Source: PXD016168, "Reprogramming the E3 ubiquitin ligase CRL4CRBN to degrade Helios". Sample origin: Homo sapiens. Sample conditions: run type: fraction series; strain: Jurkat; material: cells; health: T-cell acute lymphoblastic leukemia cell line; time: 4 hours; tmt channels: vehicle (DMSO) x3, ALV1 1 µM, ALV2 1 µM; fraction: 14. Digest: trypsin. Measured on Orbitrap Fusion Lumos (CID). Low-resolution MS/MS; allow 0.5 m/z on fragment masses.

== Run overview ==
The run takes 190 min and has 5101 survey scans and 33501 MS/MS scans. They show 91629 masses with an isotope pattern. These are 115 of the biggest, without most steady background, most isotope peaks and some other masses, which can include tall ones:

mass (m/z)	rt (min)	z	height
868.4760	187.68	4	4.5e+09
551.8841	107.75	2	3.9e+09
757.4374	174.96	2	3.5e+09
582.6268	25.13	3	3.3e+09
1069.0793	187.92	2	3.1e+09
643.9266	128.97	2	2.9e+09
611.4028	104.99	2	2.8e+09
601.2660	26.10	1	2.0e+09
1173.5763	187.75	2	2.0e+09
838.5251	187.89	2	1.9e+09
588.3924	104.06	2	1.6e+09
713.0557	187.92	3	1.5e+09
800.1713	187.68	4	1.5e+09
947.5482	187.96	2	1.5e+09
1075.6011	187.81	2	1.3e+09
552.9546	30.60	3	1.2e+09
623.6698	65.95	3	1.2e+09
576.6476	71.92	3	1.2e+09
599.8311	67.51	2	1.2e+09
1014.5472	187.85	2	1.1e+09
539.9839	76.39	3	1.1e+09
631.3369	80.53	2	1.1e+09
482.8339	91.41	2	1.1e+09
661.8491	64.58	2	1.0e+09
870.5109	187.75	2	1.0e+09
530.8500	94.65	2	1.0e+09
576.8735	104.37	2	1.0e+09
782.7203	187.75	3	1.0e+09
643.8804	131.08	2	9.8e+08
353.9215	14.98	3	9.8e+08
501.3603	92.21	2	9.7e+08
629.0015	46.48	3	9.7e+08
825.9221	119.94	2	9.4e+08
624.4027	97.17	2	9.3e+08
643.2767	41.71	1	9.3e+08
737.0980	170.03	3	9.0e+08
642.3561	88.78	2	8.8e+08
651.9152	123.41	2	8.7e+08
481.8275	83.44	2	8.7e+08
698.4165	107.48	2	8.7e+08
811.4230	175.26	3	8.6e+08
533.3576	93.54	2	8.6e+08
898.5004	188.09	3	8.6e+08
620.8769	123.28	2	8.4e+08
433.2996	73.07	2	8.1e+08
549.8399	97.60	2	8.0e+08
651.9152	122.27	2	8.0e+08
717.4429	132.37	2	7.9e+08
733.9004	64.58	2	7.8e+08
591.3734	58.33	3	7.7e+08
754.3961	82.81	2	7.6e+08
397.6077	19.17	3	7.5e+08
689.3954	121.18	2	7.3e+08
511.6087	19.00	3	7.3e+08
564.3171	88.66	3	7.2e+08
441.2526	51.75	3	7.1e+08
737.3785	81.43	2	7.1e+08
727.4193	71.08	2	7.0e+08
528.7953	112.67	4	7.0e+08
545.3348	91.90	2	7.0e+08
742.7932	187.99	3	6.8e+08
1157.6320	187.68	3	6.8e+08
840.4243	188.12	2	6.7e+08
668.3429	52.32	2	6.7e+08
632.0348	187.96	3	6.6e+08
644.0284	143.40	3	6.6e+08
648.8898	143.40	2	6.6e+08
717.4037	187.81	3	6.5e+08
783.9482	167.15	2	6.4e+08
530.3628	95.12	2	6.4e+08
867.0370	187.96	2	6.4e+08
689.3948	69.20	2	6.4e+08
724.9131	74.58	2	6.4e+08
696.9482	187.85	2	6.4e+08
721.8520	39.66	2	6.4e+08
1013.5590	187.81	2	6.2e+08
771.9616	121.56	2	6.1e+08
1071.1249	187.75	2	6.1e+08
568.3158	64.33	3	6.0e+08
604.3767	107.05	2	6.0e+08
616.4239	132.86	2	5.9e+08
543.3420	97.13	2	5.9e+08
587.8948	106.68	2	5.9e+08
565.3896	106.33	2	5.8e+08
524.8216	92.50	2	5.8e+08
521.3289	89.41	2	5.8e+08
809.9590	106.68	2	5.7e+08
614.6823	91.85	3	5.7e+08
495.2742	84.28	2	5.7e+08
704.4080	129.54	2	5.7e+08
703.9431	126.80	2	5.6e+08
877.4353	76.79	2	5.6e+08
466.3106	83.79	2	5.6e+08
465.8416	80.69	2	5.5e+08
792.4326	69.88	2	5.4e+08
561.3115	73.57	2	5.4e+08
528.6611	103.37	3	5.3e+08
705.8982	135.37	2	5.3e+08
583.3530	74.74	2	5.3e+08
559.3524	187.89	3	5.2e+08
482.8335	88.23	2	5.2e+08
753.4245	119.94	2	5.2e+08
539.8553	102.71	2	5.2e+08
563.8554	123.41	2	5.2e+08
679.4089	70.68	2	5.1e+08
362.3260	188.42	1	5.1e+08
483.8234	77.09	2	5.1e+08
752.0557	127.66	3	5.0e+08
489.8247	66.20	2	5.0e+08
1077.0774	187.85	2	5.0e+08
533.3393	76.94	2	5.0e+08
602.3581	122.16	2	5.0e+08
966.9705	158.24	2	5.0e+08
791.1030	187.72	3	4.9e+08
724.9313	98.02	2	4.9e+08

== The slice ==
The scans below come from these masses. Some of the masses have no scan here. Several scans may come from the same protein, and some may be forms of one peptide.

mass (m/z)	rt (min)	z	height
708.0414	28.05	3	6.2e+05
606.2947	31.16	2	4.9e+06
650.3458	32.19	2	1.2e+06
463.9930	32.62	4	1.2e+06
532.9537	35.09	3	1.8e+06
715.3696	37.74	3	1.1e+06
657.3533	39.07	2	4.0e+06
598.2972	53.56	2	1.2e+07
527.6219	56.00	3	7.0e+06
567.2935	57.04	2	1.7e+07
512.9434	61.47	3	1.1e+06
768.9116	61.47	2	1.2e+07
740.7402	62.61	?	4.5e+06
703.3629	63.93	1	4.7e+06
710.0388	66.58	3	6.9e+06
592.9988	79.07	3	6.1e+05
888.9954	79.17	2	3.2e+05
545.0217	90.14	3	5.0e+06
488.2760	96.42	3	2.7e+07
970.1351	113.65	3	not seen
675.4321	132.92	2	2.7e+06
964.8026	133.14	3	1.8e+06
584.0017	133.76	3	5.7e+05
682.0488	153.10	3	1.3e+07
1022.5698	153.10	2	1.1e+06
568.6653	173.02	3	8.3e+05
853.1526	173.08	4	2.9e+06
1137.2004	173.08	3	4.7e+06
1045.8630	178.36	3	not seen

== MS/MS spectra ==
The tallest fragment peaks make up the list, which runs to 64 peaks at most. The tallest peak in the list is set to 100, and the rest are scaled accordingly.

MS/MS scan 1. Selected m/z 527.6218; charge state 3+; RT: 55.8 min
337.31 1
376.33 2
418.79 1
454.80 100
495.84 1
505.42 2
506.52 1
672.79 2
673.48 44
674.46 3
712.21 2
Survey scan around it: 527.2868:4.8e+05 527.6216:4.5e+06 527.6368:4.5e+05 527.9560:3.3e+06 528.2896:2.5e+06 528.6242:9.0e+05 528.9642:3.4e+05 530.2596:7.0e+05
Peptide call: [TMT6plex]-REMFDPAEK[TMT6plex]
Confidence: 0.90
Interpreted peaks: b5²⁺ = 454.80, y4 = 673.48, y4+i = 674.46

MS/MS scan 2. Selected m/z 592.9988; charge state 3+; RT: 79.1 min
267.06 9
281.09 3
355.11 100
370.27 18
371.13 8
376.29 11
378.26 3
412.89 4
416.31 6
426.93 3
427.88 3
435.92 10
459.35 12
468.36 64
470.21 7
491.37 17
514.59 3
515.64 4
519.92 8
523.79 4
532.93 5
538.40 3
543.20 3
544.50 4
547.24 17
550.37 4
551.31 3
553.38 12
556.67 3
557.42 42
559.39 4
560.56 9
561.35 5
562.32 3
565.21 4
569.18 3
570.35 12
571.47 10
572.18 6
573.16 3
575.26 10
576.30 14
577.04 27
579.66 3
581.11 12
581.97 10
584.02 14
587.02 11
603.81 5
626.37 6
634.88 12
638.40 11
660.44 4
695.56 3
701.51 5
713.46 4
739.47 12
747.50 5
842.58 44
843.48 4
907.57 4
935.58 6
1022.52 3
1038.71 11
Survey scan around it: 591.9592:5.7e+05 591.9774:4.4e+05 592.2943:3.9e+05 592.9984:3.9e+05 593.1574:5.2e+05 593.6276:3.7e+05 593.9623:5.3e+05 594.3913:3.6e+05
Peptide call: [TMT6plex]-SVPLSEPVTM[Oxidation]DK[TMT6plex]
Confidence: 0.99
Interpreted peaks: y4²⁺ = 370.27, y1 = 376.29, b2 = 416.31, y6-H2O²⁺ = 459.35, y6²⁺ = 468.36, y2 = 491.37, b8²⁺ = 519.92, y7²⁺ = 532.93, b9²⁺ = 570.35, y8²⁺ = 576.30, parent-H2O³⁺ = 587.02, b10-H2O²⁺ = 634.88, y3 = 638.40, b5-H2O = 695.56, b11²⁺ = 701.51, b5 = 713.46, y4 = 739.47, b6 = 842.58, b6+i = 843.48, y6 = 935.58, b8 = 1038.71

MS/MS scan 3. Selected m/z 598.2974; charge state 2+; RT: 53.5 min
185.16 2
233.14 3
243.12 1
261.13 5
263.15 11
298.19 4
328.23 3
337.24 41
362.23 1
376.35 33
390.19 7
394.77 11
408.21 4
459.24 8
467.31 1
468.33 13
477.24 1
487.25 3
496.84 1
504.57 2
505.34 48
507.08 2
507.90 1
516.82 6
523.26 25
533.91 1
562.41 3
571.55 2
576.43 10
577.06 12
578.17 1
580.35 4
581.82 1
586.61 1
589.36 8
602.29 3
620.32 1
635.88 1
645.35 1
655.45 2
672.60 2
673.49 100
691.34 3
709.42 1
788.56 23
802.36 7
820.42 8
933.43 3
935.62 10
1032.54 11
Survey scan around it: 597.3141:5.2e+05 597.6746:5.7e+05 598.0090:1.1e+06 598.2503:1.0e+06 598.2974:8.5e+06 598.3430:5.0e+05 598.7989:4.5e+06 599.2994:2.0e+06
Peptide call: EMFDPAEK[TMT6plex]
Confidence: 0.99
Interpreted peaks: a2 = 233.14, b2 = 261.13, y4-H2O²⁺ = 328.23, y4²⁺ = 337.24, y1 = 376.35, b3-H2O = 390.19, y5²⁺ = 394.77, b3 = 408.21, y6-H2O²⁺ = 459.24, y6²⁺ = 468.33, y2 = 505.34, b4 = 523.26, y3 = 576.43, parent-H2O²⁺ = 589.36, b5-H2O = 602.29, b5 = 620.32, y4 = 673.49, b6 = 691.34, y5 = 788.56, b7-H2O = 802.36, b7 = 820.42, y6 = 935.62

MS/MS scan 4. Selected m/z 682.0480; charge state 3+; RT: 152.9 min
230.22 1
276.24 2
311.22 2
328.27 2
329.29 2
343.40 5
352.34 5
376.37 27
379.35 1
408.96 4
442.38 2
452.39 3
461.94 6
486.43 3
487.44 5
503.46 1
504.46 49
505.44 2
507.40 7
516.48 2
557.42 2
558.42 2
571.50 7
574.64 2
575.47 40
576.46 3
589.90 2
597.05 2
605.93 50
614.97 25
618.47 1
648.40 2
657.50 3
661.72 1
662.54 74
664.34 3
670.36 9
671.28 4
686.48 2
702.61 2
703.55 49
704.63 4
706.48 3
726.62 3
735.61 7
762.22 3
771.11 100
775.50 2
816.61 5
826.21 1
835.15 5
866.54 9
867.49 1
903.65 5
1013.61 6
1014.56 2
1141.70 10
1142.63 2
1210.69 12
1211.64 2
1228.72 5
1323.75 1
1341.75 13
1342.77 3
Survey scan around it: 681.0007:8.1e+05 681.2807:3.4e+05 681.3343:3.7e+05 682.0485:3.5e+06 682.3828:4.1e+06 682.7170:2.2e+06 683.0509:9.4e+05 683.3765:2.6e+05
Peptide call: [TMT6plex]-VLYTC[Carbamidomethyl]FQSIQAQK[TMT6plex]
Confidence: 0.99
Interpreted peaks: b1 = 329.29, y4²⁺ = 352.34, y1 = 376.37, y5²⁺ = 408.96, b2 = 442.38, y6²⁺ = 452.39, y2-H2O = 486.43, y2-NH3 = 487.44, y2 = 504.46, y2+i = 505.44, y3-NH3 = 558.42, b7²⁺ = 571.50, y3 = 575.47, y3+i = 576.46, b8-H2O²⁺ = 605.93, b8²⁺ = 614.97, b9-H2O²⁺ = 662.54, y4-NH3 = 686.48, y4 = 703.55, y4+i = 704.63, b4 = 706.48, b10-H2O²⁺ = 726.62, b10²⁺ = 735.61, b11²⁺ = 771.11, y5 = 816.61, b12²⁺ = 835.15, b5 = 866.54, b5+i = 867.49, y6 = 903.65, b6 = 1013.61, b6+i = 1014.56, b7 = 1141.70, b7+i = 1142.63, b8-H2O = 1210.69, b8 = 1228.72, b9 = 1341.75, b9+i = 1342.77

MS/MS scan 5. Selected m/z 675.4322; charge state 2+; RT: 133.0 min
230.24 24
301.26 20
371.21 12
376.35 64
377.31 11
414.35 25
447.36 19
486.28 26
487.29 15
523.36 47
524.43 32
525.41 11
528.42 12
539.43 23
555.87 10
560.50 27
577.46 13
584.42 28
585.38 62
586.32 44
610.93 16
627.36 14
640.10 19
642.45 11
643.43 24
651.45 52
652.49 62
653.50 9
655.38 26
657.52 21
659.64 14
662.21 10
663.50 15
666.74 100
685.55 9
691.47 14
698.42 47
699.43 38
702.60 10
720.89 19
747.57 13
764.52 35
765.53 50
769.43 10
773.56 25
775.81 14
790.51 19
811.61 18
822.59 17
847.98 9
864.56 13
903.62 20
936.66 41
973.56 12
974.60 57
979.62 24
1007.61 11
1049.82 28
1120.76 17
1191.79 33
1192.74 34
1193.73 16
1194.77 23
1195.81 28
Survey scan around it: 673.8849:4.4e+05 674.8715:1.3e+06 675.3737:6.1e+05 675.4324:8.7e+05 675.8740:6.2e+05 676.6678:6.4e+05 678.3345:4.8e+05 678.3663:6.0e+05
Peptide call: [TMT6plex]-ALNGLLYK[TMT6plex]
Confidence: 0.99
Interpreted peaks: b1 = 301.26, y1 = 376.35, y1+i = 377.31, b2 = 414.35, b3 = 528.42, y2 = 539.43, b4 = 585.38, y3 = 652.49, y3+i = 653.50, parent-H2O²⁺ = 666.74, b5 = 698.42, y4 = 765.53, b6 = 811.61, y5 = 822.59, y6 = 936.66, b7 = 974.60, y7 = 1049.82

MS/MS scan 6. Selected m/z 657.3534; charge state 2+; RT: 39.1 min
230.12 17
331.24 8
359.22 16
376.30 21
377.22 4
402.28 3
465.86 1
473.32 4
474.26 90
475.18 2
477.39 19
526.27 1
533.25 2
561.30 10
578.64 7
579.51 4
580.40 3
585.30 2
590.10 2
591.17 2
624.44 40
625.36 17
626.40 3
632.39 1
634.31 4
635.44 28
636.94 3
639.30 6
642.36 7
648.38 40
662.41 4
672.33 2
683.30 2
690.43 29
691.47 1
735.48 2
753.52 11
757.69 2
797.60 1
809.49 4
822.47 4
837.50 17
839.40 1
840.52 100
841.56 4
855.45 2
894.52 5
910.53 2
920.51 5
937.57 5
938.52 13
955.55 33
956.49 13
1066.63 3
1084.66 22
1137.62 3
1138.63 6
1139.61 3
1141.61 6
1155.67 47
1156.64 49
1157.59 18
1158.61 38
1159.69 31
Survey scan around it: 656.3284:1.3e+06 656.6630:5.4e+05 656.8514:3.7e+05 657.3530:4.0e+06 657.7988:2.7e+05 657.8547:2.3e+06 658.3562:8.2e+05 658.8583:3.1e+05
Peptide call: [TMT6plex]-EDSEFTK[TMT6plex]
Confidence: 0.99
Interpreted peaks: a1 = 331.24, b1 = 359.22, y1 = 376.30, b2 = 474.26, b2+i = 475.18, y2 = 477.39, b3 = 561.30, y3 = 624.44, y3+i = 625.36, parent-H2O²⁺ = 648.38, a4 = 662.41, b4-H2O = 672.33, b4 = 690.43, b4+i = 691.47, y4-H2O = 735.48, y4 = 753.52, a5 = 809.49, y5-H2O = 822.47, b5 = 837.50, y5 = 840.52, y5+i = 841.56, a6 = 910.53, b6-H2O = 920.51, y6-H2O = 937.57, b6 = 938.52, y6 = 955.55, y6+i = 956.49

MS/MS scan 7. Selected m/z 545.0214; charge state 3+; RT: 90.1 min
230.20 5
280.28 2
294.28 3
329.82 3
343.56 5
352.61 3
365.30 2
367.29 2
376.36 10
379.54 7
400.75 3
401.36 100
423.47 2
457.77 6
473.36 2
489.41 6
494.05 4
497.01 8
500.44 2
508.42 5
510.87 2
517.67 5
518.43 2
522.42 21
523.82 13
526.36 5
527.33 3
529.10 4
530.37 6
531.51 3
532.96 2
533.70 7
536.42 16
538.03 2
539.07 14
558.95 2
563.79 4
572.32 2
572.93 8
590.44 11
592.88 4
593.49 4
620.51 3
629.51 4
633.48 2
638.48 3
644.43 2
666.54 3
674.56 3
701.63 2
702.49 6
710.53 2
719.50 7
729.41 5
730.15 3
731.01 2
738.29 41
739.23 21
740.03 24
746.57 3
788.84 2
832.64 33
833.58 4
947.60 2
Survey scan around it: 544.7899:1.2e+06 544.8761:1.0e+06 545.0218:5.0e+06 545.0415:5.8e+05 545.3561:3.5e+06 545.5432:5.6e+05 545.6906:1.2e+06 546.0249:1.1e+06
Peptide call: [TMT6plex]-K[TMT6plex]VDLETLK[TMT6plex]
Confidence: 0.99
Interpreted peaks: y1 = 376.36, b3²⁺ = 401.36, y2 = 489.41, b5²⁺ = 522.42, y7²⁺ = 523.82, parent-H2O³⁺ = 539.07, b6²⁺ = 572.93, y3 = 590.44, b7²⁺ = 629.51, y4 = 719.50, y5 = 832.64, y5+i = 833.58, y6 = 947.60

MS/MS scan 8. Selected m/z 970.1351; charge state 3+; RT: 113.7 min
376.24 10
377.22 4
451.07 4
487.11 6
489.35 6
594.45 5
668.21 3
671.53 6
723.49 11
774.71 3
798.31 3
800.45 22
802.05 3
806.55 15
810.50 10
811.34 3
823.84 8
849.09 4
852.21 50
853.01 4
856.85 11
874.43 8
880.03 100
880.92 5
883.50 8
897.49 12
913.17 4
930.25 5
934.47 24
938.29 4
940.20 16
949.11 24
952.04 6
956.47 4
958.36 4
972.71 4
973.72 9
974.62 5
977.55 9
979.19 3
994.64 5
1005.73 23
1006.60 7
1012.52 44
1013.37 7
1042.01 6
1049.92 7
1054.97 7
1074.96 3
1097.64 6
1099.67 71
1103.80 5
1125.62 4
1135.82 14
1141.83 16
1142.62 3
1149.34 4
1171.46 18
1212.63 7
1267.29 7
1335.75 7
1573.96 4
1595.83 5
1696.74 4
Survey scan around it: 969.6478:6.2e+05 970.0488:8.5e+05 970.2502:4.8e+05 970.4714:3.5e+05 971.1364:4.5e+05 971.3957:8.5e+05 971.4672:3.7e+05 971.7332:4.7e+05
Peptide call: [TMT6plex]-AQIEEPDPPEMETSLDSSEM[Oxidation]AK[TMT6plex]
Confidence: 0.99
Interpreted peaks: y1 = 376.24, y3 = 594.45, b4 = 671.53, y4 = 723.49, b12²⁺ = 798.31, b5 = 800.45, y5 = 810.50, y5+i = 811.34, b13²⁺ = 849.09, y13²⁺ = 852.21, b14-H2O²⁺ = 883.50, y6 or b6 = 897.49, b15-H2O²⁺ or y15-H2O²⁺ = 940.20, y15²⁺ or b15²⁺ = 949.11, y7 or b7 = 1012.52, b17²⁺ = 1049.92, y17²⁺ = 1054.97, y8 = 1125.62, y9 = 1212.63, b21²⁺ = 1267.29, b10 = 1335.75, b12 = 1595.83, b13 = 1696.74

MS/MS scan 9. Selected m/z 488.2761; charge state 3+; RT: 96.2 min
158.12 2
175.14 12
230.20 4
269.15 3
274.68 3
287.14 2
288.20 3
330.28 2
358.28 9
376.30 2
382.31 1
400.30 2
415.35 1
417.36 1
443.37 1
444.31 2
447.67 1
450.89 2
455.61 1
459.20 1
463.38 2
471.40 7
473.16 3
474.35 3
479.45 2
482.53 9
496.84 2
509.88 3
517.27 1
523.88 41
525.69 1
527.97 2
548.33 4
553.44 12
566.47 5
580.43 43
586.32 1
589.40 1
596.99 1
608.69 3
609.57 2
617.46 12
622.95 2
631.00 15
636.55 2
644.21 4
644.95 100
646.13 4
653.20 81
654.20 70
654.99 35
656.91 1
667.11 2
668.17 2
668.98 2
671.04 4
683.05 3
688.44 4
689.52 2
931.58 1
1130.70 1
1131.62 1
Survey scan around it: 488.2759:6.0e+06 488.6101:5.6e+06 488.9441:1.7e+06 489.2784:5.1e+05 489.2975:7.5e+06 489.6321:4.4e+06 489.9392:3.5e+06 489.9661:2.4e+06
Peptide call: no confident match

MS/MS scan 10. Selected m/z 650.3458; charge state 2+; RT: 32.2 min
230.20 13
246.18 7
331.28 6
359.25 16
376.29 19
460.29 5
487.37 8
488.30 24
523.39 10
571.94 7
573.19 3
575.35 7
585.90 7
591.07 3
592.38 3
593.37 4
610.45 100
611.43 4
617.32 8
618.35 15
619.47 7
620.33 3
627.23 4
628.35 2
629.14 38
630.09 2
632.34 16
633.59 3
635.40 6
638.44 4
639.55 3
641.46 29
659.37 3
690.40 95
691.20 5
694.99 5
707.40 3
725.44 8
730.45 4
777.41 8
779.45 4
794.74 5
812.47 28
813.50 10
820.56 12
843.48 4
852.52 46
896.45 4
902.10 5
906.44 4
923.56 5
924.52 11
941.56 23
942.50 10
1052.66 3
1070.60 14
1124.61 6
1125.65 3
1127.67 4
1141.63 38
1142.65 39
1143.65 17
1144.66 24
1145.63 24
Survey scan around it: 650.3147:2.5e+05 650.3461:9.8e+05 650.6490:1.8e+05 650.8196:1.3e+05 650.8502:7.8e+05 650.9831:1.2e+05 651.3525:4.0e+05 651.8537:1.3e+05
Peptide call: [TMT6plex]-EESDSFK[TMT6plex]
Confidence: 0.99
Interpreted peaks: a1 = 331.28, b1 = 359.25, y1 = 376.29, a2 = 460.29, b2 = 488.30, y2 = 523.39, b3 = 575.35, y3-H2O = 592.38, y3-NH3 = 593.37, y3 = 610.45, y3+i = 611.43, parent-H2O²⁺ = 641.46, b4 = 690.40, b4+i = 691.20, y4-H2O = 707.40, y4 = 725.44, b5 = 777.41, y5 = 812.47, y5+i = 813.50, a6 = 896.45, b6-H2O = 906.44, y6-H2O = 923.56, b6 or y6-NH3 = 924.52, y6 = 941.56, y6+i = 942.50

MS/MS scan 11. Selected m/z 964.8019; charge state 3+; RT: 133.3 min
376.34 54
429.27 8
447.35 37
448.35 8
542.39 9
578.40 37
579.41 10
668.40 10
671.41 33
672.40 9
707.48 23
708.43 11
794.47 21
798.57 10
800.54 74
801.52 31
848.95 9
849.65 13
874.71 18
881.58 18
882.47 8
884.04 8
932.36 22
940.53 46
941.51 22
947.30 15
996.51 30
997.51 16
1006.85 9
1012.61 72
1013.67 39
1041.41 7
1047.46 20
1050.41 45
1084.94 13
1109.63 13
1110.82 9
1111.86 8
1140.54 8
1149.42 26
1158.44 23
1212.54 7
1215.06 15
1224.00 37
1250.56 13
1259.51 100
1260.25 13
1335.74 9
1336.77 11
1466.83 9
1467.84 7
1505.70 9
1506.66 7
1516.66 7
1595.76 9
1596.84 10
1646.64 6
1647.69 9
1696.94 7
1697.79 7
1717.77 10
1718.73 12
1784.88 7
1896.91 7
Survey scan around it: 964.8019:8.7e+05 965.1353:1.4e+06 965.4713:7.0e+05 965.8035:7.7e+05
Relative to scan 8, the neutral mass is about 16.00 Da lighter. Recurring here: that scan's b5, b10, b12, b12²⁺, b13, b13²⁺, b17²⁺ and y1. Moved by the same mass, divided by the ion's charge: that scan's b21²⁺ to 1259.51, y3 to 578.40, y4 to 707.48, y5 to 794.47, y17²⁺ to 1047.46.
Peptide call: [TMT6plex]-AQIEEPDPPEMETSLDSSEMAK[TMT6plex]
Confidence: 0.99
Interpreted peaks: y1 = 376.34, b2 = 429.27, y2 = 447.35, y2+i = 448.35, b3 = 542.39, y3 = 578.40, y3+i = 579.41, b10²⁺ = 668.40, b4 = 671.41, b4+i = 672.40, y4 = 707.48, y4+i = 708.43, y5 = 794.47, b12²⁺ = 798.57, b5 = 800.54, b5+i = 801.52, b13²⁺ = 848.95, y6 = 881.58, y6+i = 882.47, y7 = 996.51, y7+i = 997.51, b16²⁺ = 1006.85, b7 = 1012.61, b7+i = 1013.67, y17²⁺ = 1047.46, b17²⁺ = 1050.41, y8 or b8 = 1109.63, b19²⁺ = 1158.44, b20²⁺ = 1224.00, b21²⁺ = 1259.51, b10 = 1335.74, b11 = 1466.83, b11+i = 1467.84, b12 = 1595.76, b12+i = 1596.84, b13 = 1696.94, b13+i = 1697.79, b15 = 1896.91

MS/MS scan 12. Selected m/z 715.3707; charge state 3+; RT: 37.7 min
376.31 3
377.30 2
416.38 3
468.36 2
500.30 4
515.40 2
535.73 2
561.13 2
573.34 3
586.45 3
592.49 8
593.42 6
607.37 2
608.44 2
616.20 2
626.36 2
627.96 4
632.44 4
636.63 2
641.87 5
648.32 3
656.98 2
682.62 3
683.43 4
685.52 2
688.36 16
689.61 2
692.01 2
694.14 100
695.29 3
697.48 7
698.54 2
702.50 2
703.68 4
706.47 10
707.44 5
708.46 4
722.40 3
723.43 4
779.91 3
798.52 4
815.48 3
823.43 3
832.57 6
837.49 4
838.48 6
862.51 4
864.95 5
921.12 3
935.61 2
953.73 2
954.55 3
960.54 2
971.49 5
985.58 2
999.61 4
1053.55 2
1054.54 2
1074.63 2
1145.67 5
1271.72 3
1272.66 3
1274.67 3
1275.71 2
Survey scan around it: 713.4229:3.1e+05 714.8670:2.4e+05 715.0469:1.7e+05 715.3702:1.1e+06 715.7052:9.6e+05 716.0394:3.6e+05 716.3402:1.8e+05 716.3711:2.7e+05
Peptide call: [TMT6plex]-TTLSAEQNAHM[Oxidation]EAVLQR
Confidence: 0.99
Interpreted peaks: y3 = 416.38, y8²⁺ = 500.30, y4 = 515.40, b9²⁺ = 573.34, y5 = 586.45, y10²⁺ = 592.49, b4 = 632.44, b10²⁺ = 641.87, y11²⁺ = 656.98, y6-H2O = 697.48, b11-H2O²⁺ = 706.47, b12²⁺ = 779.91, b6 = 832.57, y7 = 862.51, b16²⁺ = 985.58, y8 = 999.61, b8 = 1074.63, b9 = 1145.67

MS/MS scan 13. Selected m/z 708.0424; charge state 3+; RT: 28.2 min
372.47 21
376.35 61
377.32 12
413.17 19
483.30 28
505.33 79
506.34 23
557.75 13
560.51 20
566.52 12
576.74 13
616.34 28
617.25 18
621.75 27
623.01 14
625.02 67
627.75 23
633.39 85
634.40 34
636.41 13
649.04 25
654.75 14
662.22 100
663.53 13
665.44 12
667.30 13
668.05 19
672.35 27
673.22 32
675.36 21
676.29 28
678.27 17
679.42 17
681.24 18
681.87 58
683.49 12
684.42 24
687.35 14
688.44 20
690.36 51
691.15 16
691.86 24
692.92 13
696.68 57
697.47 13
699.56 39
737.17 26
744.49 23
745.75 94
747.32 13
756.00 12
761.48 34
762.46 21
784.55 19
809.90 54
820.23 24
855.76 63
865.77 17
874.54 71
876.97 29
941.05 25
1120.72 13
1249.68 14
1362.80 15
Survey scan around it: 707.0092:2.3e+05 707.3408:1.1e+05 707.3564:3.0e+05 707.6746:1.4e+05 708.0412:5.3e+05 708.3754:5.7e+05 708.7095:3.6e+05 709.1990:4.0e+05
Peptide call: LEQNQQHLQELQQEK[TMT6plex]
Confidence: 0.99
Interpreted peaks: y1 = 376.35, y1+i = 377.32, y2 = 505.33, y2+i = 506.34, b9²⁺ = 560.51, y7²⁺ = 566.52, y8²⁺ = 623.01, b10²⁺ = 625.02, y3 = 633.39, y3+i = 634.40, b11-H2O²⁺ = 672.35, b11²⁺ = 681.24, y9²⁺ = 691.86, b12²⁺ = 745.75, y4 = 761.48, y4+i = 762.46, b13²⁺ = 809.90, y5 = 874.54

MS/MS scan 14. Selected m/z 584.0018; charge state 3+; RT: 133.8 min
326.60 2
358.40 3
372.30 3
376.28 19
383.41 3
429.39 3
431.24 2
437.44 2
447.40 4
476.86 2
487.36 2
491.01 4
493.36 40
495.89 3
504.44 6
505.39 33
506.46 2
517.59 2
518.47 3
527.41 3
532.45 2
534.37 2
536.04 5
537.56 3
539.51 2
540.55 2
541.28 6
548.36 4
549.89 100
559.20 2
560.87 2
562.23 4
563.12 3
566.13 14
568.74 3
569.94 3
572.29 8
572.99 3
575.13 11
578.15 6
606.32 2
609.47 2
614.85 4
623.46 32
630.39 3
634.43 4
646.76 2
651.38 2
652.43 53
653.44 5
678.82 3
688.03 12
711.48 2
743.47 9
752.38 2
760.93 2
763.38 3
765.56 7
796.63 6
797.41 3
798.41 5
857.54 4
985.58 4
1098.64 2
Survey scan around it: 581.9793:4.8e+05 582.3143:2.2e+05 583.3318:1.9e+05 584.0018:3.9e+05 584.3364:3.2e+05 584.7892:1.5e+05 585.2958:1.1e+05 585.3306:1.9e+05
Peptide call: [TMT6plex]-SNQALNQLFEK[TMT6plex]
Confidence: 0.99
Interpreted peaks: b5²⁺ = 372.30, y1 = 376.28, b6²⁺ = 429.39, y5²⁺ = 447.40, y2-H2O = 487.36, b7²⁺ = 493.36, y6²⁺ = 504.44, y2 = 505.39, y2+i = 506.46, b8²⁺ = 549.89, y7²⁺ = 560.87, b9²⁺ = 623.46, b4 = 630.39, y3-H2O = 634.43, y3 = 652.43, y3+i = 653.44, b10²⁺ = 688.03, b5 = 743.47, y4 = 765.56, b6 = 857.54, b7 = 985.58, b8 = 1098.64

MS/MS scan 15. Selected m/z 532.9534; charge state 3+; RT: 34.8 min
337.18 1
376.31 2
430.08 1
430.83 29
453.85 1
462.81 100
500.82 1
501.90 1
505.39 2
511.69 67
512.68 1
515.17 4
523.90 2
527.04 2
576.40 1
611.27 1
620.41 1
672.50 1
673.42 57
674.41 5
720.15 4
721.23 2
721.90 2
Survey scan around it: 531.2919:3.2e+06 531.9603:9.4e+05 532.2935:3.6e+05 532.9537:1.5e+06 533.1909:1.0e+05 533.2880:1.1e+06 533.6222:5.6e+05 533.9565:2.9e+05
Relative to scan 3, the neutral mass is about 401.26 Da heavier. The peaks in common include scan 3's y1, y2 and y4.
Peptide call: [TMT6plex]-REM[Oxidation]FDPAEK[TMT6plex]
Confidence: 0.99
Interpreted peaks: y1 = 376.31, b5²⁺ = 462.81, y2 = 505.39, b6²⁺ = 511.69, parent-H2O³⁺ = 527.04, y4 = 673.42, y4+i = 674.41

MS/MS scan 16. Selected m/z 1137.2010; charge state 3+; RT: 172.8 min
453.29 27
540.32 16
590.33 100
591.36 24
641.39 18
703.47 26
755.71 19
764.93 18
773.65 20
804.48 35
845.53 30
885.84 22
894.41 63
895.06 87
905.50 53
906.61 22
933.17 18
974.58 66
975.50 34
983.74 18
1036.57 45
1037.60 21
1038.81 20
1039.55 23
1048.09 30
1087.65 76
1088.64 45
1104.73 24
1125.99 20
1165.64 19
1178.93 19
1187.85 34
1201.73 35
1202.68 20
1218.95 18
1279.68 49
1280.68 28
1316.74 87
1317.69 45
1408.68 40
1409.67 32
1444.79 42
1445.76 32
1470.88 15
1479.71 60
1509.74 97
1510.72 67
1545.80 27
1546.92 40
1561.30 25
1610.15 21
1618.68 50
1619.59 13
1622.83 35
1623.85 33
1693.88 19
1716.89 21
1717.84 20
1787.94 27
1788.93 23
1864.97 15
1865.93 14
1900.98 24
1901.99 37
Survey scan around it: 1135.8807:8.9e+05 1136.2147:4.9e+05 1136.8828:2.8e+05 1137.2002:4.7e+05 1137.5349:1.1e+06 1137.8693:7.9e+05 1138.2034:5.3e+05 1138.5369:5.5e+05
Peptide call: [TMT6plex]-FYTGFEINDQTGNALTENEMTTIHYDR
Confidence: 0.99
Interpreted peaks: y3 = 453.29, b2 = 540.32, y4 = 590.33, y4+i = 591.36, b3 = 641.39, y5 = 703.47, y12²⁺ = 755.71, b11²⁺ = 773.65, y6 = 804.48, b5 = 845.53, b14²⁺ = 894.41, y7 = 905.50, y7+i = 906.61, y16²⁺ = 933.17, b6 = 974.58, b6+i = 975.50, y17²⁺ = 983.74, y8 = 1036.57, y8+i = 1037.60, b7 = 1087.65, b7+i = 1088.64, y9 = 1165.64, b19-H2O²⁺ = 1178.93, b19²⁺ = 1187.85, b8 = 1201.73, b8+i = 1202.68, y21²⁺ = 1218.95, y10 = 1279.68, y10+i = 1280.68, b9 = 1316.74, b9+i = 1317.69, y11 = 1408.68, y11+i = 1409.67, b10 = 1444.79, b10+i = 1445.76, y12 = 1509.74, y12+i = 1510.72, b11 = 1545.80, b26²⁺ = 1618.68, y13 = 1622.83, y13+i = 1623.85, y14 = 1693.88, b13 = 1716.89, b13+i = 1717.84, b14 = 1787.94, b14+i = 1788.93, y16 = 1864.97, y16+i = 1865.93, b15 = 1900.98

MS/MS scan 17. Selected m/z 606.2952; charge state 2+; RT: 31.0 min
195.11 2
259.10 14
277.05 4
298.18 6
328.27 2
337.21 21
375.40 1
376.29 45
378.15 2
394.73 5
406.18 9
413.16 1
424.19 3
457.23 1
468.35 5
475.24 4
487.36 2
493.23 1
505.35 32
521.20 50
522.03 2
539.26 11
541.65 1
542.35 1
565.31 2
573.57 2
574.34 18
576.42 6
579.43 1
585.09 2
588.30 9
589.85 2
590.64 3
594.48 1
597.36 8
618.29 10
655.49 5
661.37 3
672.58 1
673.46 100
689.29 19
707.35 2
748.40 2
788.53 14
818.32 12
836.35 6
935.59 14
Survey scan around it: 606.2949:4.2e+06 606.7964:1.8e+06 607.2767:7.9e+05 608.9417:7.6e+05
Compared with scan 3, the neutral mass is about 16.00 Da heavier. Recurring here: scan 3's y2, y3, y4, y4²⁺, y5, y5²⁺, y6 and y6²⁺. Shifted by that mass: scan 3's b2 to 277.05, b3 to 424.19, b4 to 539.26, b6 to 707.35, b7 to 836.35.
Peptide call: EM[Oxidation]FDPAEK[TMT6plex]
Confidence: 0.99
Interpreted peaks: b2-H2O = 259.10, b2 = 277.05, y4²⁺ = 337.21, y1 = 376.29, y5²⁺ = 394.73, b3-H2O = 406.18, b3 = 424.19, y6²⁺ = 468.35, y2-H2O = 487.36, y2 = 505.35, b4-H2O = 521.20, b4-H2O+i = 522.03, b4 = 539.26, y3 = 576.42, parent-H2O²⁺ = 597.36, b5-H2O = 618.29, y4-H2O = 655.49, y4 = 673.46, b6-H2O = 689.29, b6 = 707.35, y5 = 788.53, b7-H2O = 818.32, b7 = 836.35, y6 = 935.59

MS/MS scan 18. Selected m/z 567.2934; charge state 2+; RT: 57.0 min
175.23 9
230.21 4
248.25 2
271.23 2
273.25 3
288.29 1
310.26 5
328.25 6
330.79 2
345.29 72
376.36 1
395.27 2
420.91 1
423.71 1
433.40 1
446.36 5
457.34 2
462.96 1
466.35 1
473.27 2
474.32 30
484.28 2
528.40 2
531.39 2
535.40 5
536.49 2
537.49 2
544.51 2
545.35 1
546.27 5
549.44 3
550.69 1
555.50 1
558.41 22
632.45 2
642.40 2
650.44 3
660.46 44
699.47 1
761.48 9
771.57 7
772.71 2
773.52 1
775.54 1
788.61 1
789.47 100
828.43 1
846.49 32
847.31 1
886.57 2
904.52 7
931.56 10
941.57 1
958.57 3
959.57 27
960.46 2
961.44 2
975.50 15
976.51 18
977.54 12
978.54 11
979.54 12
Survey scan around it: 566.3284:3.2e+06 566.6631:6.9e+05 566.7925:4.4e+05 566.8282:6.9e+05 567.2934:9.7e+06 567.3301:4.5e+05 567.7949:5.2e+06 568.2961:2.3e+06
Peptide call: [TMT6plex]-DEWEGLR
Confidence: 0.99
Interpreted peaks: y1 = 175.23, y3-NH3 = 328.25, y3 or b1 = 345.29, a2 = 446.36, y4 or b2 = 474.32, parent-H2O²⁺ = 558.41, a3 = 632.45, y5 = 660.46, a4 = 761.48, y6 = 789.47, b5 = 846.49, b5+i = 847.31, a6 = 931.56, b6 = 959.57, b6+i = 960.46

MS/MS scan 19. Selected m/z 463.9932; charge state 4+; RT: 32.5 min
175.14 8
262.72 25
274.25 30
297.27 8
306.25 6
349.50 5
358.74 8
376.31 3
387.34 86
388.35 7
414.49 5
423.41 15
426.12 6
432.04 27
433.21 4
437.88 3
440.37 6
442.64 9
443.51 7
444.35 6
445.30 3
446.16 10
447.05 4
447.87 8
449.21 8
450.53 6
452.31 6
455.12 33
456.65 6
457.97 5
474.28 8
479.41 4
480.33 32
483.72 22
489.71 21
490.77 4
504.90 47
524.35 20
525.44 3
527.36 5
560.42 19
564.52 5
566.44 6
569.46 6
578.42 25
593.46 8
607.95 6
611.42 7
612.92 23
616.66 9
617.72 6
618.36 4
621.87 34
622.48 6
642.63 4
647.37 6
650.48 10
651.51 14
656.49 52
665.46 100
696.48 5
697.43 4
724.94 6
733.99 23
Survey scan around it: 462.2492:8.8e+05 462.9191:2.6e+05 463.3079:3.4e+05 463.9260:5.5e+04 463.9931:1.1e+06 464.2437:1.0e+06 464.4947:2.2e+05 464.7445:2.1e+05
Peptide call: [TMT6plex]-SQDRYEFSSHIVR
Confidence: 0.99
Interpreted peaks: y1 = 175.14, y4²⁺ = 262.72, y2 = 274.25, y3 = 387.34, y3+i = 388.35, y7²⁺ = 423.41, b6²⁺ = 504.90, y4 = 524.35, y4+i = 525.44, b7²⁺ = 578.42, y5 = 611.42, b8-H2O²⁺ = 612.92, b8²⁺ = 621.87, y10²⁺ = 647.37, b9-H2O²⁺ = 656.49, b9²⁺ = 665.46, b10²⁺ = 733.99

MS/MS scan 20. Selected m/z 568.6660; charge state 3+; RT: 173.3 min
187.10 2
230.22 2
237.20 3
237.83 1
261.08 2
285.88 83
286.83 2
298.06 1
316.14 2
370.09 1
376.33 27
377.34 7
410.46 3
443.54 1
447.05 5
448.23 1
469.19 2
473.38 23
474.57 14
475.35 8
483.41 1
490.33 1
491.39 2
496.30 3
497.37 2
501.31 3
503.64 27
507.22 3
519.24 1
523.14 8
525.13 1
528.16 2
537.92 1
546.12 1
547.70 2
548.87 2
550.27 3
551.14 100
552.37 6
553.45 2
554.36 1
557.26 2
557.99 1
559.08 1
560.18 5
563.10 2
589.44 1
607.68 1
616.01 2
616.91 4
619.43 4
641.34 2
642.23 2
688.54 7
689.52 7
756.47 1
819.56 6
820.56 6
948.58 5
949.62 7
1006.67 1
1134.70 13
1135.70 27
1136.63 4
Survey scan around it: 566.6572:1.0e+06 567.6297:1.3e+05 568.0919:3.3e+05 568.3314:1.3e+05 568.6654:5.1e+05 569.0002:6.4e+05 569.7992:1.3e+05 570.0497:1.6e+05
Peptide call: [TMT6plex]-LVFVMEGEPPK[TMT6plex]
Confidence: 0.99
Interpreted peaks: y2²⁺ = 237.20, y3²⁺ = 285.88, y1 = 376.33, y1+i = 377.34, b5²⁺ = 410.46, y2 = 473.38, b7²⁺ = 503.64, b4 = 688.54, y5 = 756.47, b5 = 819.56, b6 = 948.58, b8 = 1134.70

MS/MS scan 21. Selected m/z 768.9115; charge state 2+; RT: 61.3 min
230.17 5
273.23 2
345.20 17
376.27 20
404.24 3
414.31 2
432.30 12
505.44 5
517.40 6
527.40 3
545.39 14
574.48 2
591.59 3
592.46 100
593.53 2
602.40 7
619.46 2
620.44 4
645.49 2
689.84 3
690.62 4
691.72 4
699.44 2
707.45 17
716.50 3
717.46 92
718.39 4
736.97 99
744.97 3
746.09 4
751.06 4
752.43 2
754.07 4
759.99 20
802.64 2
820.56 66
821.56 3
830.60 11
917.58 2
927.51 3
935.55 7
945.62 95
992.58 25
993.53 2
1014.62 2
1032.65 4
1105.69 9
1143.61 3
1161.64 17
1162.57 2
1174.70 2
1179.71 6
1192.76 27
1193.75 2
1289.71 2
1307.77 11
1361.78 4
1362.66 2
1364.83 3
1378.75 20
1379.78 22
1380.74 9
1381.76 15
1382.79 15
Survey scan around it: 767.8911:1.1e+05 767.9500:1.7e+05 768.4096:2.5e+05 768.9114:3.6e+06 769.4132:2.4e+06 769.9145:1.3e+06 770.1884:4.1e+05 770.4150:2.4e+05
Peptide call: [TMT6plex]-DSLGDIDSEK[TMT6plex]
Confidence: 0.99
Interpreted peaks: b1 = 345.20, y1 = 376.27, a2 = 404.24, b2-H2O = 414.31, b2 = 432.30, y2 = 505.44, a3 = 517.40, b3-H2O = 527.40, b3 = 545.39, y3 = 592.46, y3+i = 593.53, b4 = 602.40, b5-H2O = 699.44, y4 = 707.45, b5 = 717.46, b5+i = 718.39, parent-H2O²⁺ = 759.99, y5 = 820.56, y5+i = 821.56, b6 = 830.60, b7-H2O = 927.51, y6 = 935.55, b7 = 945.62, y7 = 992.58, y7+i = 993.53, b8-H2O = 1014.62, b8 = 1032.65, y8 = 1105.69, b9-H2O = 1143.61, b9 = 1161.64, b9+i = 1162.57, y9-H2O = 1174.70, y9 = 1192.76, y9+i = 1193.75

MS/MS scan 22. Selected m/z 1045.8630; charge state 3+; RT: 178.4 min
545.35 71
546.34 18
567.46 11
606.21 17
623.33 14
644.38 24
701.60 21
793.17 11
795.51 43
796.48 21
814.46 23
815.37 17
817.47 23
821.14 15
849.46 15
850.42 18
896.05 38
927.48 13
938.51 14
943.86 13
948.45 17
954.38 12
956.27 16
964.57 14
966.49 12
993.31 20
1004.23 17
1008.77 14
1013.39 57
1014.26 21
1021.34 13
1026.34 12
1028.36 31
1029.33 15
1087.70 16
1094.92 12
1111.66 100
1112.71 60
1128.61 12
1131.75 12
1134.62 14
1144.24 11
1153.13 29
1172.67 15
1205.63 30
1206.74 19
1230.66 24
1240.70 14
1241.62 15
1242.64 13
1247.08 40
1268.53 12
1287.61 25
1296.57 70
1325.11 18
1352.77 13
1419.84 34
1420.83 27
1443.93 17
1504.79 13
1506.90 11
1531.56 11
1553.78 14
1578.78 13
Peptide call: [TMT6plex]-SYVSEPELATLSGDM[Oxidation]AQPSLGLVGPESR
Confidence: 0.90
Interpreted peaks: y5 = 545.35, y5+i = 546.34, y6 = 644.38, b5 = 795.51, y8 = 814.46, y9 = 927.48, b17-H2O²⁺ = 1004.23, b17²⁺ = 1013.39, y11 = 1111.66, y11+i = 1112.71, b8 = 1134.62, b9 = 1205.63, b9+i = 1206.74, b22²⁺ = 1247.08, b23²⁺ = 1296.57, b11 = 1419.84, b11+i = 1420.83, b12 = 1506.90

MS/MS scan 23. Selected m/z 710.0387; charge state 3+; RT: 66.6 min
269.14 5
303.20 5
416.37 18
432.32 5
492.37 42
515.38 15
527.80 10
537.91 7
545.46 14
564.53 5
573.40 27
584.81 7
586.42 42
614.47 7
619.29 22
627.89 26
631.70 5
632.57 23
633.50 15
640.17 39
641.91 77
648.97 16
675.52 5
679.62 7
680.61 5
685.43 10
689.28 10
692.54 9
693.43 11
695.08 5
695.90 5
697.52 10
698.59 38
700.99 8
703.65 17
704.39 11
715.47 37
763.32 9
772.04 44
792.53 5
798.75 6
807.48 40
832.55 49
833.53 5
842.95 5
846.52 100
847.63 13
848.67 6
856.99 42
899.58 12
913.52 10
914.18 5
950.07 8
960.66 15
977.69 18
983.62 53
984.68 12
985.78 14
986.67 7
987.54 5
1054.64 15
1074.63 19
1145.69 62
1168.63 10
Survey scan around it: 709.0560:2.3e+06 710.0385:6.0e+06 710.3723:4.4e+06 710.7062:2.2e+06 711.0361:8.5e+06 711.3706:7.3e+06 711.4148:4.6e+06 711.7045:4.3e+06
Relative to scan 12, this peptide measures about 16.00 Da lighter. Shared peaks include that scan's b6, b8, b9, b9²⁺, b10²⁺, y3, y4 and y5. Shifted by that mass, divided by the ion's charge: scan 12's b12²⁺ to 772.04, b16²⁺ to 977.69, y7 to 846.52, y8 to 983.62, y8²⁺ to 492.37.
Peptide call: [TMT6plex]-TTLSAEQNAHMEAVLQR
Confidence: 0.99
Interpreted peaks: y3 = 416.37, b2 = 432.32, y8²⁺ = 492.37, y4 = 515.38, y9²⁺ = 527.80, b8²⁺ = 537.91, b3 = 545.46, b9-H2O²⁺ = 564.53, b9²⁺ = 573.40, y10²⁺ = 584.81, y5 = 586.42, b4-H2O = 614.47, b4 = 632.57, b10²⁺ = 641.91, y11²⁺ = 648.97, a5 = 675.52, b5-H2O = 685.43, y6-H2O = 697.52, b11-H2O²⁺ = 698.59, y6 = 715.47, b12²⁺ = 772.04, y14²⁺ = 792.53, b13²⁺ = 807.48, b6 = 832.55, b6+i = 833.53, y7 = 846.52, y7+i = 847.63, b14²⁺ = 856.99, y16²⁺ = 899.58, b15²⁺ = 913.52, b7 = 960.66, b16²⁺ = 977.69, y8 = 983.62, y8+i = 984.68, y9 = 1054.64, b8 = 1074.63, b9 = 1145.69, y10 = 1168.63

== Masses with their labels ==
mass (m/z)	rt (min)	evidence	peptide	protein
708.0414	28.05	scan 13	LEQNQQHLQELQQEK[TMT6plex]	BRCC3
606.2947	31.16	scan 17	EM[Oxidation]FDPAEK[TMT6plex]	CASP6
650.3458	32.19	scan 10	[TMT6plex]-EESDSFK[TMT6plex]	RSF1
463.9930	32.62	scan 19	[TMT6plex]-SQDRYEFSSHIVR	IKZF2 (or a close relative)
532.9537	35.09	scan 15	[TMT6plex]-REM[Oxidation]FDPAEK[TMT6plex]	CASP6
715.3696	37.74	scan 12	[TMT6plex]-TTLSAEQNAHM[Oxidation]EAVLQR	RBFA
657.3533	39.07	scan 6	[TMT6plex]-EDSEFTK[TMT6plex]	RSF1
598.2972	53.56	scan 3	EMFDPAEK[TMT6plex]	CASP6
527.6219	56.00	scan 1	[TMT6plex]-REMFDPAEK[TMT6plex]	CASP6
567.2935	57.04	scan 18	[TMT6plex]-DEWEGLR	AQR
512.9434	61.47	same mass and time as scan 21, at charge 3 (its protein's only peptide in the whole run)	[TMT6plex]-DSLGDIDSEK[TMT6plex]	DDHD2 (rests on one peptide)
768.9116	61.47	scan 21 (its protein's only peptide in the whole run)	[TMT6plex]-DSLGDIDSEK[TMT6plex]	DDHD2 (rests on one peptide)
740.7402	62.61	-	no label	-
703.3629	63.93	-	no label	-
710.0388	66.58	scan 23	[TMT6plex]-TTLSAEQNAHMEAVLQR	RBFA
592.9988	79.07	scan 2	[TMT6plex]-SVPLSEPVTM[Oxidation]DK[TMT6plex]	AQR
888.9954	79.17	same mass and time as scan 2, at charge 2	[TMT6plex]-SVPLSEPVTM[Oxidation]DK[TMT6plex]	AQR
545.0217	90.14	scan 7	[TMT6plex]-K[TMT6plex]VDLETLK[TMT6plex]	RSF1
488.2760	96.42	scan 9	no label	-
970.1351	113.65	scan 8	[TMT6plex]-AQIEEPDPPEMETSLDSSEM[Oxidation]AK[TMT6plex]	RSF1
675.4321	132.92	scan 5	[TMT6plex]-ALNGLLYK[TMT6plex]	RBFA
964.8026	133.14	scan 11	[TMT6plex]-AQIEEPDPPEMETSLDSSEMAK[TMT6plex]	RSF1
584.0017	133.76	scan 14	[TMT6plex]-SNQALNQLFEK[TMT6plex]	AQR
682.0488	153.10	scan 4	[TMT6plex]-VLYTC[Carbamidomethyl]FQSIQAQK[TMT6plex]	BRCC3
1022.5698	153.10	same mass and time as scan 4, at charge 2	[TMT6plex]-VLYTC[Carbamidomethyl]FQSIQAQK[TMT6plex]	BRCC3
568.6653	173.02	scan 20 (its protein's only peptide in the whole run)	[TMT6plex]-LVFVMEGEPPK[TMT6plex]	GEN1 (rests on one peptide)
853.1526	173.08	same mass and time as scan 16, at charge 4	[TMT6plex]-FYTGFEINDQTGNALTENEMTTIHYDR	AQR
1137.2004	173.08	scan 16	[TMT6plex]-FYTGFEINDQTGNALTENEMTTIHYDR	AQR
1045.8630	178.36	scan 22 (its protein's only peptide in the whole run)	[TMT6plex]-SYVSEPELATLSGDM[Oxidation]AQPSLGLVGPESR	PLEKHA7 (rests on one peptide)

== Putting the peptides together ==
- Scans 1, 3, 15 and 17: 2 peptides of Caspase-6 (CASP6, P55212). These scans cover residues 28-36 of its 293 residues.
- Scans 2, 14, 16 and 18: 4 peptides of RNA helicase aquarius (AQR, O60306). These scans cover residues 235-246, 307-333, 551-557 and 855-865 of its 1485 residues.
- Scans 4 and 13: 2 peptides of Lys-63-specific deubiquitinase BRCC36 (BRCC3, P46736). These scans cover residues 168-180 and 291-305 of its 316 residues.
- Scans 5, 12 and 23: 2 peptides of Putative ribosome-binding factor A, mitochondrial (RBFA, Q8N0V3). These scans cover residues 95-102 and 142-158 of its 343 residues.
- Scans 6, 7, 8, 10 and 11: 4 peptides of Remodeling and spacing factor 1 (RSF1, Q96T23). These scans cover residues 310-316, 527-548 and 663-677 of its 1441 residues.